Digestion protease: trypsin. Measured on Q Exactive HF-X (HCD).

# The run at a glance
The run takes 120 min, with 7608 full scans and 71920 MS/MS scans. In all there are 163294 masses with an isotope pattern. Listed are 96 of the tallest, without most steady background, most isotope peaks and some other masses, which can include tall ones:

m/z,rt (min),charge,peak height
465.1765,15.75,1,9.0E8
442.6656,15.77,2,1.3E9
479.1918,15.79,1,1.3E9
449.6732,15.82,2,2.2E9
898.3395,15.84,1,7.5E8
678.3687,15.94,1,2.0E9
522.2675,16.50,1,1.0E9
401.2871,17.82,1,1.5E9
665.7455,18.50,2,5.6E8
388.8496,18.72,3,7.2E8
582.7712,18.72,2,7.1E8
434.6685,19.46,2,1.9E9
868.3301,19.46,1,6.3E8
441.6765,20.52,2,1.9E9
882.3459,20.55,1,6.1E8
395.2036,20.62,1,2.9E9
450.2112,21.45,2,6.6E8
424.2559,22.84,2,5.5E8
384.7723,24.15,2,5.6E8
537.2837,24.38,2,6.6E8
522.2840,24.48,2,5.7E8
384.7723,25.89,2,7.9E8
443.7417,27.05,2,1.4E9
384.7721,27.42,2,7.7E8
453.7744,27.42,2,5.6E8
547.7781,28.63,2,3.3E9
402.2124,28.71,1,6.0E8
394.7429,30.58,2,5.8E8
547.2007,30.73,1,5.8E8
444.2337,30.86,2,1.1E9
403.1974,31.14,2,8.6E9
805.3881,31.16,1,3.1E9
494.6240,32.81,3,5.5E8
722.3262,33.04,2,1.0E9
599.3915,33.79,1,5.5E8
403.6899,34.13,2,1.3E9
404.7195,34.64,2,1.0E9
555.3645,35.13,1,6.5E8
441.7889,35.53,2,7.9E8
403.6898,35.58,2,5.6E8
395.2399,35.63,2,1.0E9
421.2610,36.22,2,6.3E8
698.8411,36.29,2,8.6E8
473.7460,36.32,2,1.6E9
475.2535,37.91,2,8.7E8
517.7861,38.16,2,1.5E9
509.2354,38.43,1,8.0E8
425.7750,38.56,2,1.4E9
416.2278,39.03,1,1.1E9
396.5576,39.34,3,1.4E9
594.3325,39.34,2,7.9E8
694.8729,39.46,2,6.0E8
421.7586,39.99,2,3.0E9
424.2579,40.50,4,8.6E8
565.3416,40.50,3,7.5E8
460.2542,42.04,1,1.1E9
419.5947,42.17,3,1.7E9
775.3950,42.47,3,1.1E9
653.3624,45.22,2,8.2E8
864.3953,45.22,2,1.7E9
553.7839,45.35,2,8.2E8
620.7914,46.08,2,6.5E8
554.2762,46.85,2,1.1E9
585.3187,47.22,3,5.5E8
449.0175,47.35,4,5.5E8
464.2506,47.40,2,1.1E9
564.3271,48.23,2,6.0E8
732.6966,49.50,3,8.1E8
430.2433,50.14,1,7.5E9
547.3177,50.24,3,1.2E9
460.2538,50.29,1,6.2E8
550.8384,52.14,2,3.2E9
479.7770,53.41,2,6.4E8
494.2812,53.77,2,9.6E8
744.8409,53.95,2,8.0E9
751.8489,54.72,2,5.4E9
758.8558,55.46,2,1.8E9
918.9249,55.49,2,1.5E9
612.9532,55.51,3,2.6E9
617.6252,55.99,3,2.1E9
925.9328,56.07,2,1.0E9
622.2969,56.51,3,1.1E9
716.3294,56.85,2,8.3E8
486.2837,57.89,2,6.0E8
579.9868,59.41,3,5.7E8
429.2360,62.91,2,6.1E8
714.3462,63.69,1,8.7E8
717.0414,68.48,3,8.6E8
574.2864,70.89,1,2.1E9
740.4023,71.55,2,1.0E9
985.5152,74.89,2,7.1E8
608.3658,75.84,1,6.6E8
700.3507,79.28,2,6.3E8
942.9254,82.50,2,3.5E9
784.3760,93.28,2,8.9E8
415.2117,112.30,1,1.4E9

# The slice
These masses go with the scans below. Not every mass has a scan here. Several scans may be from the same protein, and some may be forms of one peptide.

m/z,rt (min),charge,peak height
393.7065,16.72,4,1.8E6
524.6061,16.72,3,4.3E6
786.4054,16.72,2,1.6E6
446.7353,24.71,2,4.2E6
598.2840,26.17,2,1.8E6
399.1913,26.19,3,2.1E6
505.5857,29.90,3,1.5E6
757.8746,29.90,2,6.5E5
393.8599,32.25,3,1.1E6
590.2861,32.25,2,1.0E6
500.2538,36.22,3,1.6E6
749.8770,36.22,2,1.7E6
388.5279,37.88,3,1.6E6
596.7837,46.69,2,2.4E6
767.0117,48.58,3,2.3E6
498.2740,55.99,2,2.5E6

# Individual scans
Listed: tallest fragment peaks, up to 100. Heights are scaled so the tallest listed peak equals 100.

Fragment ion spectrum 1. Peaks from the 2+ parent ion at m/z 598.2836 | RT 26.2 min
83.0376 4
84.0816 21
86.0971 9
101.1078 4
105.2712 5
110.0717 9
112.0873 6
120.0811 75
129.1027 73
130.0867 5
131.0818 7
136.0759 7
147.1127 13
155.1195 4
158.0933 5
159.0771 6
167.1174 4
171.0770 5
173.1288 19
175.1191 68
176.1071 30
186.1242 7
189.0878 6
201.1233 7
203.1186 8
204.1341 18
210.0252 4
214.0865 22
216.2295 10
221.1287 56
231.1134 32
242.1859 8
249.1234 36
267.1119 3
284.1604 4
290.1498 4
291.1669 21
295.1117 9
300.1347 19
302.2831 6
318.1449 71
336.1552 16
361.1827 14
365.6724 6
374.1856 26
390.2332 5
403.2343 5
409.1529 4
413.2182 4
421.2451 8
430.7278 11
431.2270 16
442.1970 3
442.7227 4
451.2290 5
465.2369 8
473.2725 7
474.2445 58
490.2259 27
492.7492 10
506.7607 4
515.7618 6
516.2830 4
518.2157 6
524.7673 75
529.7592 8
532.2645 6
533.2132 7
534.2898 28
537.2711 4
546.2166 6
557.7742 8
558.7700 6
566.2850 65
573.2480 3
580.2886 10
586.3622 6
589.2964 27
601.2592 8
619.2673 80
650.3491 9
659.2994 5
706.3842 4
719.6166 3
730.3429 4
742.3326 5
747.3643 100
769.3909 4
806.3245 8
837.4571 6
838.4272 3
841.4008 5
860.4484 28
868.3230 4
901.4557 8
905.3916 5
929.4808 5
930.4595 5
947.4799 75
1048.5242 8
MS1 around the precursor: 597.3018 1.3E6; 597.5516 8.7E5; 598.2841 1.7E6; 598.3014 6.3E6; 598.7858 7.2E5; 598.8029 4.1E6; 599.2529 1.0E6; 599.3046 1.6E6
Putative peptide: FM[Oxidation]NHLM[Oxidation]VSGK (good)
Identified fragments: [(120.0811, "F immonium"), (129.1027, "y1-H2O"), (566.2850, "p-CH4SO 2+"), (231.1134, "b2-CH4SO"), (291.1669, "y3"), (84.0816, "K-NH3 immonium"), (204.1341, "y2"), (147.1127, "y1"), (295.1117, "b2"), (86.0971, "L/I immonium"), (650.3491, "y6"), (110.0717, "H immonium"), (806.3245, "b6"), (901.4557, "y8"), (186.1242, "y2-H2O"), (473.2725, "y5-CH4SO"), (837.4571, "y8-CH4SO"), (518.2157, "a4"), (546.2166, "b4"), (742.3326, "b6-CH4SO"), (451.2290, "y8 2+"), (130.0867, "y1-NH3"), (841.4008, "b7-CH4SO"), (659.2994, "b5"), (905.3916, "b7"), (390.2332, "y4"), (101.1078, "K immonium"), (442.7227, "y8-NH3 2+"), (409.1529, "b3"), (537.2711, "y5"), (769.3909, "y7-H2O"), (267.1119, "a2")]
Further peaks fit a co-eluting peptide: FTSIKEEADR/2 at m/z 598.30, with y1 175.1191, b2 249.1234, b3 336.1552, y3 361.1827, y4 490.2259, y5 619.2673, y6 747.3643, y7 860.4484, y8 947.4799, y9 1048.5242

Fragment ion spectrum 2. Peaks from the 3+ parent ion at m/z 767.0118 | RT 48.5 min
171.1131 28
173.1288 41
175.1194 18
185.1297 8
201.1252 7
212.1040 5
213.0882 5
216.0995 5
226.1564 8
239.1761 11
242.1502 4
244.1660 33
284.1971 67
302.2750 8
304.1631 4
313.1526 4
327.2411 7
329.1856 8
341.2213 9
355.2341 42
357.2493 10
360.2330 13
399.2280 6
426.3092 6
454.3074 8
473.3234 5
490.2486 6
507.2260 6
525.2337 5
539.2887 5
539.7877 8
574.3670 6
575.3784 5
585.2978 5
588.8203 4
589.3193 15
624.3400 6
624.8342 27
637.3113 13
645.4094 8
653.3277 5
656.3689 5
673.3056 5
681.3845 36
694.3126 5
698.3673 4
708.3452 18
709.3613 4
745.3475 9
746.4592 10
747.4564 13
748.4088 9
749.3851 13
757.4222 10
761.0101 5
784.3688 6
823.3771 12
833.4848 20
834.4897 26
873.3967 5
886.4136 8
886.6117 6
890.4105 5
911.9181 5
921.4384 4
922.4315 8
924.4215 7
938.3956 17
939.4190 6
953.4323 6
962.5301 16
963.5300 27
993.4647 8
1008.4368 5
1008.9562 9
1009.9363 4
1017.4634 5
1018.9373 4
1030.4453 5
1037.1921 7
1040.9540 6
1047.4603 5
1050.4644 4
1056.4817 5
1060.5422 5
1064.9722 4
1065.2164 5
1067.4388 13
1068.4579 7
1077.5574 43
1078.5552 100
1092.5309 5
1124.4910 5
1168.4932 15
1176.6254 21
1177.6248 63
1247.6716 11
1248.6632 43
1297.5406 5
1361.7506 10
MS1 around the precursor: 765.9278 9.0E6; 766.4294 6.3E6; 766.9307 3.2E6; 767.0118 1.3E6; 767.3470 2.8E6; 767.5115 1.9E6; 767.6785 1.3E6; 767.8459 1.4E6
Putative peptide: unknown
Part of the spectrum fits: GILAVDESTATIGKR/2 at m/z 765.93, with b2 171.1131, y1 175.1194, b3 284.1971, b4 355.2341, y3 360.2330, y5 574.3670, b7 698.3673, y8 833.4848, y9 962.5301, y10 1077.5574, y11 1176.6254

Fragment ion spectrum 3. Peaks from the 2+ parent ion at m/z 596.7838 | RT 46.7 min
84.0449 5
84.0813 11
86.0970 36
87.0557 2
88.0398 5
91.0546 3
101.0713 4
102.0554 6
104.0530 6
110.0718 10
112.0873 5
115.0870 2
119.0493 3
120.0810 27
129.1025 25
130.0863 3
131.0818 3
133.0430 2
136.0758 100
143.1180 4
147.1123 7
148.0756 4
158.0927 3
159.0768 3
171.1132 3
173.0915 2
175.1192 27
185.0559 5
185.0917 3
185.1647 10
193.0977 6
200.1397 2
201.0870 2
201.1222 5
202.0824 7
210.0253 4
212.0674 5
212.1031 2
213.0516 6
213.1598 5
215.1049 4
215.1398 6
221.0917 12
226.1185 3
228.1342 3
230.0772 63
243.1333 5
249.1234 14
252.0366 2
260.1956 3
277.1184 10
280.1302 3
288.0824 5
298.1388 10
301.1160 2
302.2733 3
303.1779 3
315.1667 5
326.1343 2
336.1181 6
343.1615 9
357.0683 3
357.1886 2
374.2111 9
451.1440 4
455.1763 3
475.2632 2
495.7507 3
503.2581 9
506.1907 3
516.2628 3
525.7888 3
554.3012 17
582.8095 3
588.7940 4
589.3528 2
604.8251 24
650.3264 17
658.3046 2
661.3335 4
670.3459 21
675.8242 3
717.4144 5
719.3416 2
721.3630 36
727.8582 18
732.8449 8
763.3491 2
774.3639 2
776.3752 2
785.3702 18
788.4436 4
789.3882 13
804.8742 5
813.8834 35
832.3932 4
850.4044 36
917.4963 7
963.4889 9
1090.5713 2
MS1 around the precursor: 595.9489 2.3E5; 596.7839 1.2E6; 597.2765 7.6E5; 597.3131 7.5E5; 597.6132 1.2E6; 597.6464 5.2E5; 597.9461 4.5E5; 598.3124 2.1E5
Putative peptide: DNIEAFEAQR (firm)
Identified fragments: [(230.0772, "b2"), (86.0970, "L/I immonium"), (850.4044, "y7"), (721.3630, "y6"), (120.0810, "F immonium"), (175.1192, "y1"), (650.3264, "y5"), (503.2581, "y4"), (343.1615, "b3"), (963.4889, "y8"), (374.2111, "y3"), (202.0824, "a2"), (102.0554, "E immonium"), (213.0516, "b2-NH3"), (212.0674, "b2-H2O"), (88.0398, "a1"), (84.0449, "E-H2O immonium"), (112.0873, "R-NH3 immonium"), (315.1667, "a3"), (101.0713, "Q immonium"), (832.3932, "y7-H2O"), (455.1763, "b4-NH3"), (303.1779, "y2"), (158.0927, "y1-NH3"), (326.1343, "b3-NH3"), (357.1886, "y3-NH3"), (87.0557, "N immonium")]

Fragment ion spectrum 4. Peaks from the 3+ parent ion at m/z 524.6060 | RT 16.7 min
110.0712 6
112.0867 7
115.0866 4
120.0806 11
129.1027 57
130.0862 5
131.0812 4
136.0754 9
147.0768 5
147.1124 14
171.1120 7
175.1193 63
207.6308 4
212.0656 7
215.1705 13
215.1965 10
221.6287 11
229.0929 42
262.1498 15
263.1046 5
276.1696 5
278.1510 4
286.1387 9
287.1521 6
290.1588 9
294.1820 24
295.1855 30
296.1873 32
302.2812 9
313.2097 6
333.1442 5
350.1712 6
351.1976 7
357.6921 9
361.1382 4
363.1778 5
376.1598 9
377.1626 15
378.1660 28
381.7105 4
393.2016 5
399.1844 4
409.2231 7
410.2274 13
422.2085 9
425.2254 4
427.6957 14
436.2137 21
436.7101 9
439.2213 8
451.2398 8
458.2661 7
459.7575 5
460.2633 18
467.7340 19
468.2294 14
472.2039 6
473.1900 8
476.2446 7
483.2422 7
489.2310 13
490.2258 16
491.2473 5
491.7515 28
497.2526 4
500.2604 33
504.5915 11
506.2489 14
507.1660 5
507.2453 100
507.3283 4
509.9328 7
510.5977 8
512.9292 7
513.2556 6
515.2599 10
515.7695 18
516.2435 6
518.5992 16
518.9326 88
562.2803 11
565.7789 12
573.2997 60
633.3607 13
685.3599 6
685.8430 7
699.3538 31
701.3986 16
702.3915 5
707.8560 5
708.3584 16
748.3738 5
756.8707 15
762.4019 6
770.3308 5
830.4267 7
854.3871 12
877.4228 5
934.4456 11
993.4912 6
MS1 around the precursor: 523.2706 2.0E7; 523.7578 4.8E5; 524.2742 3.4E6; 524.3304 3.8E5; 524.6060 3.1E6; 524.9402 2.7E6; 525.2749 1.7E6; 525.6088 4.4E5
Putative peptide: RREHYEKPTAER (firm)
Identified fragments: [(518.9326, "p-NH3 3+"), (175.1193, "y1"), (573.2997, "y5"), (500.2604, "b7 2+"), (296.1873, "b2-NH3"), (699.3538, "b11 2+"), (491.7515, "b7-NH3 2+"), (436.2137, "b6 2+"), (518.5992, "p-H2O 3+"), (701.3986, "y6"), (708.3584, "y11 2+"), (427.6957, "b6-NH3 2+"), (565.7789, "y9 2+"), (854.3871, "b6-NH3"), (221.6287, "b3 2+"), (562.2803, "b4-NH3"), (136.0754, "Y immonium"), (290.1588, "b4 2+"), (112.0867, "R-NH3 immonium"), (830.4267, "y7"), (476.2446, "y4"), (351.1976, "y6 2+"), (110.0712, "H immonium"), (313.2097, "b2"), (993.4912, "y8"), (287.1521, "y5 2+"), (491.2473, "b7-H2O 2+"), (363.1778, "b5-NH3 2+"), (278.1510, "y5-H2O 2+"), (425.2254, "b3-NH3"), (497.2526, "y8 2+"), (399.1844, "internal-PTAE")]

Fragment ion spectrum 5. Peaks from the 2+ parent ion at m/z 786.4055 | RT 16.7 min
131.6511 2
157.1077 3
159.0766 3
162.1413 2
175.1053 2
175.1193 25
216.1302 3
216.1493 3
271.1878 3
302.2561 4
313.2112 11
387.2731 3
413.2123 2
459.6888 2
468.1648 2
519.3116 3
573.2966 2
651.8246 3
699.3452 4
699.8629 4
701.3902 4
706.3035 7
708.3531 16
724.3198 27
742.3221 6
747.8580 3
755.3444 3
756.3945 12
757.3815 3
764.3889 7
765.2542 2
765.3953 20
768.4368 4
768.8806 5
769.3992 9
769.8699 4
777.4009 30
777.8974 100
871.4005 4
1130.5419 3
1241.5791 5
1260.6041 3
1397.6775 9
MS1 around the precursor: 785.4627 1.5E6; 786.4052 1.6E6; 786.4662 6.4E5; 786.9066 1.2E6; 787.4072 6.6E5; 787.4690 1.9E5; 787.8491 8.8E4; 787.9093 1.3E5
The same neutral mass as scan 4, in a different charge state and at about the same time. Shared peaks include scan 4's b2, b11 2+, y1, y5, y6 and y11 2+.
Putative peptide: RREHYEKPTAER (firm)
Identified fragments: [(777.8974, "p-NH3 2+"), (777.4009, "p-H2O 2+"), (175.1193, "y1"), (708.3531, "y11 2+"), (313.2112, "b2"), (1397.6775, "b11"), (1241.5791, "y10-H2O"), (699.3452, "b11 2+"), (701.3902, "y6"), (871.4005, "b6"), (1130.5419, "y9"), (157.1077, "y1-H2O"), (573.2966, "y5")]

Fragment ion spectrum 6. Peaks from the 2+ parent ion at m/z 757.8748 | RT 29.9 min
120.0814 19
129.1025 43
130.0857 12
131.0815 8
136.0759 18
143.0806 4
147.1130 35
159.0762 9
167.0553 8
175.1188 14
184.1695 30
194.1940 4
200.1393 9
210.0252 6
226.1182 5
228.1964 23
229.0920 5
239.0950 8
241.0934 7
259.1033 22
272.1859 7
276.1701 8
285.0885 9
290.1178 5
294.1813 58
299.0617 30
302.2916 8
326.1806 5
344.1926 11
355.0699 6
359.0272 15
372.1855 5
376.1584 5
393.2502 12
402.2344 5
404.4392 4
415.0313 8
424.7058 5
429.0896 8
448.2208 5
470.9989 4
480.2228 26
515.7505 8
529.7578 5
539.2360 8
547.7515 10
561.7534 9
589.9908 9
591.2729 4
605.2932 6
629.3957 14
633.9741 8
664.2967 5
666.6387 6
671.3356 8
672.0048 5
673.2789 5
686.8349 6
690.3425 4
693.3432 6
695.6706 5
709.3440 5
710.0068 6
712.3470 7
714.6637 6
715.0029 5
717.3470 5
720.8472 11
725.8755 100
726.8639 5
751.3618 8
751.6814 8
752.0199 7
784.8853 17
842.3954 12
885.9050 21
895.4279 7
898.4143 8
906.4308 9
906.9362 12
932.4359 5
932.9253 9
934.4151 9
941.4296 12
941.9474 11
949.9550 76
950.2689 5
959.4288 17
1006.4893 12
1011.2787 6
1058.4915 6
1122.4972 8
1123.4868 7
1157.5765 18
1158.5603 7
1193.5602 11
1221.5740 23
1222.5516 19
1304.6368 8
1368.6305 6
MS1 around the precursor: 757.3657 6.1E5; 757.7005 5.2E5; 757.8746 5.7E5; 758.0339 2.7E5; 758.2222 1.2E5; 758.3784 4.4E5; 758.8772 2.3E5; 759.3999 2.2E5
Putative peptide: AAM[Oxidation]AAERNQYVFK (firm)
Identified fragments: [(725.8755, "p-CH4SO 2+"), (294.1813, "y2"), (129.1025, "y1-H2O"), (147.1130, "y1"), (480.2228, "b9 2+"), (1221.5740, "b11"), (120.0814, "F immonium"), (1157.5765, "b11-CH4SO"), (136.0759, "Y immonium"), (959.4288, "b9"), (130.0857, "y1-NH3"), (393.2502, "y3"), (941.4296, "b9-H2O"), (561.7534, "b10 2+"), (1122.4972, "b10"), (276.1701, "y2-H2O"), (1304.6368, "b12-CH4SO"), (686.8349, "y11 2+"), (1368.6305, "b12"), (717.3470, "b7"), (226.1182, "b3-CH4SO"), (290.1178, "b3"), (143.0806, "b2")]

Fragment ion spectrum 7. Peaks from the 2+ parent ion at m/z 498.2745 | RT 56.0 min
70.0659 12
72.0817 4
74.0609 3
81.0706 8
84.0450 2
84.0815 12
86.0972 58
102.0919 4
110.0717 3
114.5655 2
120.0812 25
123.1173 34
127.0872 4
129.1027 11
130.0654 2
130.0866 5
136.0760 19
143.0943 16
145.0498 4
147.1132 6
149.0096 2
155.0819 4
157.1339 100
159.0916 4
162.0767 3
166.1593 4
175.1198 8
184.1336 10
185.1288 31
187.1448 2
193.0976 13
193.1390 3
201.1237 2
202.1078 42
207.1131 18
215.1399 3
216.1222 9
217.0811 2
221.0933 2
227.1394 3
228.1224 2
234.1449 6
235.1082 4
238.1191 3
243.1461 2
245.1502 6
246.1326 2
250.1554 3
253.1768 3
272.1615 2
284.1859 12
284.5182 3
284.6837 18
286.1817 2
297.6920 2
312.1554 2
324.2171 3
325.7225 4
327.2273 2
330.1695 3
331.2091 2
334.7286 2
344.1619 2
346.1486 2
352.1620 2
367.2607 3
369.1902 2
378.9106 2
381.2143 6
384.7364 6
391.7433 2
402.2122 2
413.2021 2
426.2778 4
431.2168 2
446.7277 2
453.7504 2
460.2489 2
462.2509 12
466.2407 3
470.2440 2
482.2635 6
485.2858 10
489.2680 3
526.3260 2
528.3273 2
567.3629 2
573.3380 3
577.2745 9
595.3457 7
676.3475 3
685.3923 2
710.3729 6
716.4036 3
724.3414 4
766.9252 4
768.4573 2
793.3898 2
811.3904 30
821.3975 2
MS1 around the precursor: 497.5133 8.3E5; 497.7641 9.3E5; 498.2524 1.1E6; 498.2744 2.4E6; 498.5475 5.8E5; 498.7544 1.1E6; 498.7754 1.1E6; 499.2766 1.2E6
Putative peptide: ALTDLTFSK (good)
Identified fragments: [(157.1339, "a2"), (86.0972, "L/I immonium"), (185.1288, "b2"), (120.0812, "F immonium"), (84.0815, "K-NH3 immonium"), (129.1027, "y1-H2O"), (595.3457, "y5"), (147.1132, "y1"), (234.1449, "y2"), (381.2143, "y3"), (710.3729, "y6"), (482.2635, "y4"), (130.0866, "y1-NH3"), (330.1695, "internal-LTD"), (489.2680, "p-H2O 2+"), (74.0609, "T immonium"), (453.7504, "y8-H2O 2+"), (431.2168, "internal-TDLT"), (312.1554, "internal-LTD-H2O")]

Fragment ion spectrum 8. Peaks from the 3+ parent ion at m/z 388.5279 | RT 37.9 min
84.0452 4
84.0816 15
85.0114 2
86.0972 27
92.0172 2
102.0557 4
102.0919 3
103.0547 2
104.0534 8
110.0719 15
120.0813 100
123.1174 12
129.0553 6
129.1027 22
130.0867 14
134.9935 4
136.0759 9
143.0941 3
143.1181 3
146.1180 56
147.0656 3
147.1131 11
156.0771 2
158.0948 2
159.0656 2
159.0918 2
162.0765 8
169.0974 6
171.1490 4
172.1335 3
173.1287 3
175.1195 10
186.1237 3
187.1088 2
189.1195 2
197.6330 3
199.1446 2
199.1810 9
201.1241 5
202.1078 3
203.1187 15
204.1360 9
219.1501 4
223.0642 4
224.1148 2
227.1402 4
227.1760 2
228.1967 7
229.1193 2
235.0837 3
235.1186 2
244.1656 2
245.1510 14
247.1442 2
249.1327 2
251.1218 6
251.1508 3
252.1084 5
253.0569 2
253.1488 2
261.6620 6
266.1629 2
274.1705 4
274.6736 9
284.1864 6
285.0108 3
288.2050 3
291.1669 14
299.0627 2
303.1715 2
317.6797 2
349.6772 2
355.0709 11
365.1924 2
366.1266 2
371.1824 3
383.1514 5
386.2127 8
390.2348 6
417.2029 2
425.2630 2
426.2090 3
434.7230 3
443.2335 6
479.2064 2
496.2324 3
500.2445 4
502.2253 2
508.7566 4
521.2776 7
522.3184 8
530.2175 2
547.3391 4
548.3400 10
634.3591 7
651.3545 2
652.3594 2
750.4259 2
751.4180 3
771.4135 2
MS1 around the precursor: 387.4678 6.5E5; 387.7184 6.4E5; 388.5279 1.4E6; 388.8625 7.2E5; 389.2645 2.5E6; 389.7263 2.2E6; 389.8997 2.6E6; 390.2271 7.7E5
Against scan 1, the neutral mass is about 31.99 Da lighter. Recurring here: that scan's y1, y2, y3 and y4.
Putative peptide: FMNHLMVSGK (firm)
Identified fragments: [(120.0813, "F immonium"), (86.0972, "L/I immonium"), (129.1027, "y1-H2O"), (110.0719, "H immonium"), (84.0816, "K-NH3 immonium"), (130.0867, "y1-NH3"), (291.1669, "y3"), (147.1131, "y1"), (204.1360, "y2"), (386.2127, "y7 2+"), (104.0534, "M immonium"), (521.2776, "y5"), (634.3591, "y6"), (251.1218, "a2"), (443.2335, "y8 2+"), (390.2348, "y4"), (383.1514, "internal-MNH"), (500.2445, "y9-NH3 2+"), (508.7566, "y9 2+"), (186.1237, "y2-H2O"), (434.7230, "y8-NH3 2+"), (496.2324, "internal-MNHL"), (502.2253, "a4"), (187.1088, "y2-NH3"), (771.4135, "y7"), (317.6797, "y6 2+"), (530.2175, "b4"), (365.1924, "internal-NHL")]
Further peaks fit a co-eluting peptide: KHGVEFVVEPHLR/4 at m/z 387.47, with y1 175.1195, b2 266.1629, y2 288.2050, y3 425.2630, y4 522.3184, y5 651.3545, y6 750.4259

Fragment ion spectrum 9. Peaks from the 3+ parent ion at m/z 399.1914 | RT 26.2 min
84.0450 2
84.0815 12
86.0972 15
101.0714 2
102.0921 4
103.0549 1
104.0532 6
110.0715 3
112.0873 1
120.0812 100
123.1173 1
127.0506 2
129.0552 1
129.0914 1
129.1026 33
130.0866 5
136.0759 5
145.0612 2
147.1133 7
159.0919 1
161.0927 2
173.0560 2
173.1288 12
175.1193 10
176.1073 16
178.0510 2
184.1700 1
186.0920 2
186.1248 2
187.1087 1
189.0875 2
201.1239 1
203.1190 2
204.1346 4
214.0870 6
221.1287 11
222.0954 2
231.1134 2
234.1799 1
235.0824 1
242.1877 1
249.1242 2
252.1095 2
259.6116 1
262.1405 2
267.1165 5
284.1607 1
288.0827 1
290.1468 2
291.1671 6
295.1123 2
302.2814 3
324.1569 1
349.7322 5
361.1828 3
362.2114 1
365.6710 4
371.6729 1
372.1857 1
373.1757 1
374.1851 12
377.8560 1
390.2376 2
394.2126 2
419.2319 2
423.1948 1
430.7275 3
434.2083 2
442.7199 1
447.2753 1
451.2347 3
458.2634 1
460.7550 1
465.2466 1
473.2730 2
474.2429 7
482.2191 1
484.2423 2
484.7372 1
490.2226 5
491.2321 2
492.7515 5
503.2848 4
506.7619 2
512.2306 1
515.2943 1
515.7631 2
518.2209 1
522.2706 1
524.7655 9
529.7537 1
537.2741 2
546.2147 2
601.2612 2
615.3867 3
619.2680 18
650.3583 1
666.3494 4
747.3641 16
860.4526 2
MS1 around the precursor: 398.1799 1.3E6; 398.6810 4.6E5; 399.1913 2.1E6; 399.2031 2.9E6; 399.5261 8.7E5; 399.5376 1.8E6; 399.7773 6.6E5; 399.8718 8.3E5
Same neutral mass as scan 1, in a different charge state and at about the same time. Recurring here: that scan's b4, y1, y2, y3, y4, y5, y6 and y8 2+.
Putative peptide: FM[Oxidation]NHLM[Oxidation]VSGK (firm)
Identified fragments: [(120.0812, "F immonium"), (129.1026, "y1-H2O"), (86.0972, "L/I immonium"), (84.0815, "K-NH3 immonium"), (147.1133, "y1"), (291.1671, "y3"), (104.0532, "M immonium"), (130.0866, "y1-NH3"), (267.1165, "a2"), (204.1346, "y2"), (110.0715, "H immonium"), (451.2347, "y8 2+"), (419.2319, "y8-CH4SO 2+"), (473.2730, "y5-CH4SO"), (390.2376, "y4"), (394.2126, "y7 2+"), (546.2147, "b4"), (295.1123, "b2"), (537.2741, "y5"), (186.1248, "y2-H2O"), (231.1134, "b2-CH4SO"), (650.3583, "y6"), (518.2209, "a4"), (442.7199, "y8-NH3 2+"), (482.2191, "b4-CH4SO"), (362.2114, "y7-CH4SO 2+"), (512.2306, "internal-M[Oxidation]NHL"), (187.1087, "y2-NH3")]
Further peaks fit a co-eluting peptide: FTSIKEEADR/3 at m/z 399.20, with y1 175.1193, b2 249.1242, y2 290.1468, y3 361.1828, y5 619.2680, y6 747.3641, y7 860.4526

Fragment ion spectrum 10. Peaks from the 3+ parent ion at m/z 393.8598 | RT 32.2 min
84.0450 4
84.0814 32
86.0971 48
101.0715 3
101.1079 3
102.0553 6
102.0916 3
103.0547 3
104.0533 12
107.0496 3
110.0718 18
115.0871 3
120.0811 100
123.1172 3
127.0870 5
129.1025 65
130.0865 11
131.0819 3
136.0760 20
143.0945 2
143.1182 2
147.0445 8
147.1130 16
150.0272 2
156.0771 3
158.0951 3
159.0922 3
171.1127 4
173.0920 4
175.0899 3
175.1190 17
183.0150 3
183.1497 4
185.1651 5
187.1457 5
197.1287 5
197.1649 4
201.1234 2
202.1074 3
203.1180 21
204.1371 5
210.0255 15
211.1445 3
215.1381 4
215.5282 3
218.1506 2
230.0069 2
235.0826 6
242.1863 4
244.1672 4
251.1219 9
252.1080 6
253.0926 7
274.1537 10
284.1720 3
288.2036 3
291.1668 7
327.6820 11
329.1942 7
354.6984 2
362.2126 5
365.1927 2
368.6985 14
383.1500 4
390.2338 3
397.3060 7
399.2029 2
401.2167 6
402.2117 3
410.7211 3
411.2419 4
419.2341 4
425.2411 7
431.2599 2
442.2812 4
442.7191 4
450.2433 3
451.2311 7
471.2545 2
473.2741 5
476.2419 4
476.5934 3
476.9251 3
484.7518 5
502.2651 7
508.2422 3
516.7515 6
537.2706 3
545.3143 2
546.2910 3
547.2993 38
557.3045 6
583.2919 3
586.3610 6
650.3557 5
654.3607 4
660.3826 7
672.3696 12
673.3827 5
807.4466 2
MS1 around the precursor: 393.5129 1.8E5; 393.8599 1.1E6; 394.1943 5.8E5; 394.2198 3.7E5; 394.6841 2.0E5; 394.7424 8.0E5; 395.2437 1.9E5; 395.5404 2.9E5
Against scan 9, the neutral mass is about 15.99 Da lighter. Recurring here: scan 9's y1, y2, y3, y4, y5, y6 and y8 2+.
Putative peptide: FMNHLM[Oxidation]VSGK (firm)
Identified fragments: [(120.0811, "F immonium"), (129.1025, "y1-H2O"), (86.0971, "L/I immonium"), (84.0814, "K-NH3 immonium"), (110.0718, "H immonium"), (147.1130, "y1"), (104.0533, "M immonium"), (130.0865, "y1-NH3"), (251.1219, "a2"), (291.1668, "y3"), (451.2311, "y8 2+"), (516.7515, "y9 2+"), (586.3610, "y6-CH4SO"), (484.7518, "y9-CH4SO 2+"), (204.1371, "y2"), (650.3557, "y6"), (473.2741, "y5-CH4SO"), (419.2341, "y8-CH4SO 2+"), (442.7191, "y8-NH3 2+"), (383.1500, "internal-MNH"), (508.2422, "y9-NH3 2+"), (390.2338, "y4"), (537.2706, "y5"), (101.1079, "K immonium"), (365.1927, "internal-NHL")]

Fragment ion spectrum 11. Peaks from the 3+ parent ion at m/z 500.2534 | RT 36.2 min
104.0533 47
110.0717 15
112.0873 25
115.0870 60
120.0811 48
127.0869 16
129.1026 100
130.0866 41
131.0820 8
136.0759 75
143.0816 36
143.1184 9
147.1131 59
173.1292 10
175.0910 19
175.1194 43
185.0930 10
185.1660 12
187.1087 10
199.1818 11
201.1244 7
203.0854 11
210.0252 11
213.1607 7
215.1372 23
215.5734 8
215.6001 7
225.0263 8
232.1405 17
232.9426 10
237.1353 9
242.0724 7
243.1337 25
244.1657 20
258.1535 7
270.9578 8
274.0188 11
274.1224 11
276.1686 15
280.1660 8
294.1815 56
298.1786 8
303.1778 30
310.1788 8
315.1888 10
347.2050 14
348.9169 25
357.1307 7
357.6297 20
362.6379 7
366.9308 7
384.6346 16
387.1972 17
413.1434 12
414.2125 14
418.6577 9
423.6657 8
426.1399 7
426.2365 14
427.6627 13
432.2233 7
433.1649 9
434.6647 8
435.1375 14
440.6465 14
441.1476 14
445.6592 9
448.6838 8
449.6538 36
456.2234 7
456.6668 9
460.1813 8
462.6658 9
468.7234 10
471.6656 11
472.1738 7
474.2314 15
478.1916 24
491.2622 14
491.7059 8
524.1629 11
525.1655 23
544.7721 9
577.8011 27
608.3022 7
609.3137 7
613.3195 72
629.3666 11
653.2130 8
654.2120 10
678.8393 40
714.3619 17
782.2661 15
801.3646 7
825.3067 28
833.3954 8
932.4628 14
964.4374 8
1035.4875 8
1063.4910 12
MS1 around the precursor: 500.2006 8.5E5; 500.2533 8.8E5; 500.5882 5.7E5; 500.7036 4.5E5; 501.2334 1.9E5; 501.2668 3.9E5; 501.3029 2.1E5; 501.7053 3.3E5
Relative to scan 6, this peptide measures about 16.00 Da lighter. The peaks in common include scan 6's b2, y1 and y2. Moved by the same mass, divided by the ion's charge: scan 6's b3 to 274.1224, y11 2+ to 678.8393.
Putative peptide: AAMAAERNQYVFK (firm)
Identified fragments: [(129.1026, "y1-H2O"), (136.0759, "Y immonium"), (613.3195, "y10 2+"), (115.0870, "a2"), (147.1131, "y1"), (294.1815, "y2"), (120.0811, "F immonium"), (104.0533, "M immonium"), (130.0866, "y1-NH3"), (678.8393, "y11 2+"), (143.0816, "b2"), (577.8011, "y9 2+"), (112.0873, "R-NH3 immonium"), (714.3619, "y12 2+"), (276.1686, "y2-H2O"), (274.1224, "b3")]

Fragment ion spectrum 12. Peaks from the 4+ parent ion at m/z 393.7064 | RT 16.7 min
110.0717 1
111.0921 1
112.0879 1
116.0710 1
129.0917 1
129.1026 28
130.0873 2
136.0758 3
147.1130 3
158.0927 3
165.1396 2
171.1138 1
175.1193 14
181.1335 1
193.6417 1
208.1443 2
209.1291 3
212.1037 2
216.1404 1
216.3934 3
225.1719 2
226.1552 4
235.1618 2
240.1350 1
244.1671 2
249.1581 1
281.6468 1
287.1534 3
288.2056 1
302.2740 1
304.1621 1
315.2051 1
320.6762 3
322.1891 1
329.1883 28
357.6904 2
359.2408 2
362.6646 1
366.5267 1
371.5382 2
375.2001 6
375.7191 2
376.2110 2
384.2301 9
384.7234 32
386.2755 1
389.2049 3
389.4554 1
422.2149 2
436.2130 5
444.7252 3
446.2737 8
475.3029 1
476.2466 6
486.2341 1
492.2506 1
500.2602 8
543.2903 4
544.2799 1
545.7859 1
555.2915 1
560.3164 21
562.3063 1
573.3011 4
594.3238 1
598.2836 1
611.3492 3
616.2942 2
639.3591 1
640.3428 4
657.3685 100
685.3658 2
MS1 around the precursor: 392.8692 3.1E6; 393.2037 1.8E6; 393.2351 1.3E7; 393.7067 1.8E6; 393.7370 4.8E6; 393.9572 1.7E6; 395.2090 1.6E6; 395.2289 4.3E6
Same neutral mass as scan 4, in a different charge state and at about the same time. Shared peaks include scan 4's b6 2+, b7 2+, y1, y4, y5 and y5 2+.
Putative peptide: RREHYEKPTAER (firm)
Identified fragments: [(175.1193, "y1"), (500.2602, "b7 2+"), (375.2001, "y3"), (476.2466, "y4"), (436.2130, "b6 2+"), (573.3011, "y5"), (389.2049, "p-H2O 4+"), (287.1534, "y5 2+"), (136.0758, "Y immonium"), (158.0927, "y1-NH3"), (389.4554, "p-H2O 4+ iso1"), (304.1621, "y2"), (281.6468, "b4-NH3 2+"), (555.2915, "y5-H2O"), (110.0717, "H immonium"), (112.0879, "R-NH3 immonium")]
Further peaks fit a co-eluting peptide: KPNSAIR/2 at m/z 393.23, with b2 226.1552, y2 288.2056, y3 359.2408, y4 446.2737, y5 560.3164, b6 611.3492, y6 657.3685

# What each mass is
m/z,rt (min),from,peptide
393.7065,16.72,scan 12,RREHYEKPTAER
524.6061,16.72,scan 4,RREHYEKPTAER
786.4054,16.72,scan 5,RREHYEKPTAER
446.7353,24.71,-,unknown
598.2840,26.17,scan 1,FM[Oxidation]NHLM[Oxidation]VSGK
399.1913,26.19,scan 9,FM[Oxidation]NHLM[Oxidation]VSGK
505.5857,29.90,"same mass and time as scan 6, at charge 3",AAM[Oxidation]AAERNQYVFK
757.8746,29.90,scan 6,AAM[Oxidation]AAERNQYVFK
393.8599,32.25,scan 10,FMNHLM[Oxidation]VSGK
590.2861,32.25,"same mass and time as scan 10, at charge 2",FMNHLM[Oxidation]VSGK
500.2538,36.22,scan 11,AAMAAERNQYVFK
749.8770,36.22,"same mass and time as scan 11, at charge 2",AAMAAERNQYVFK
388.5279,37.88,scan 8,FMNHLMVSGK
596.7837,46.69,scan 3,DNIEAFEAQR
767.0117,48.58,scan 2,unknown
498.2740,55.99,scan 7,ALTDLTFSK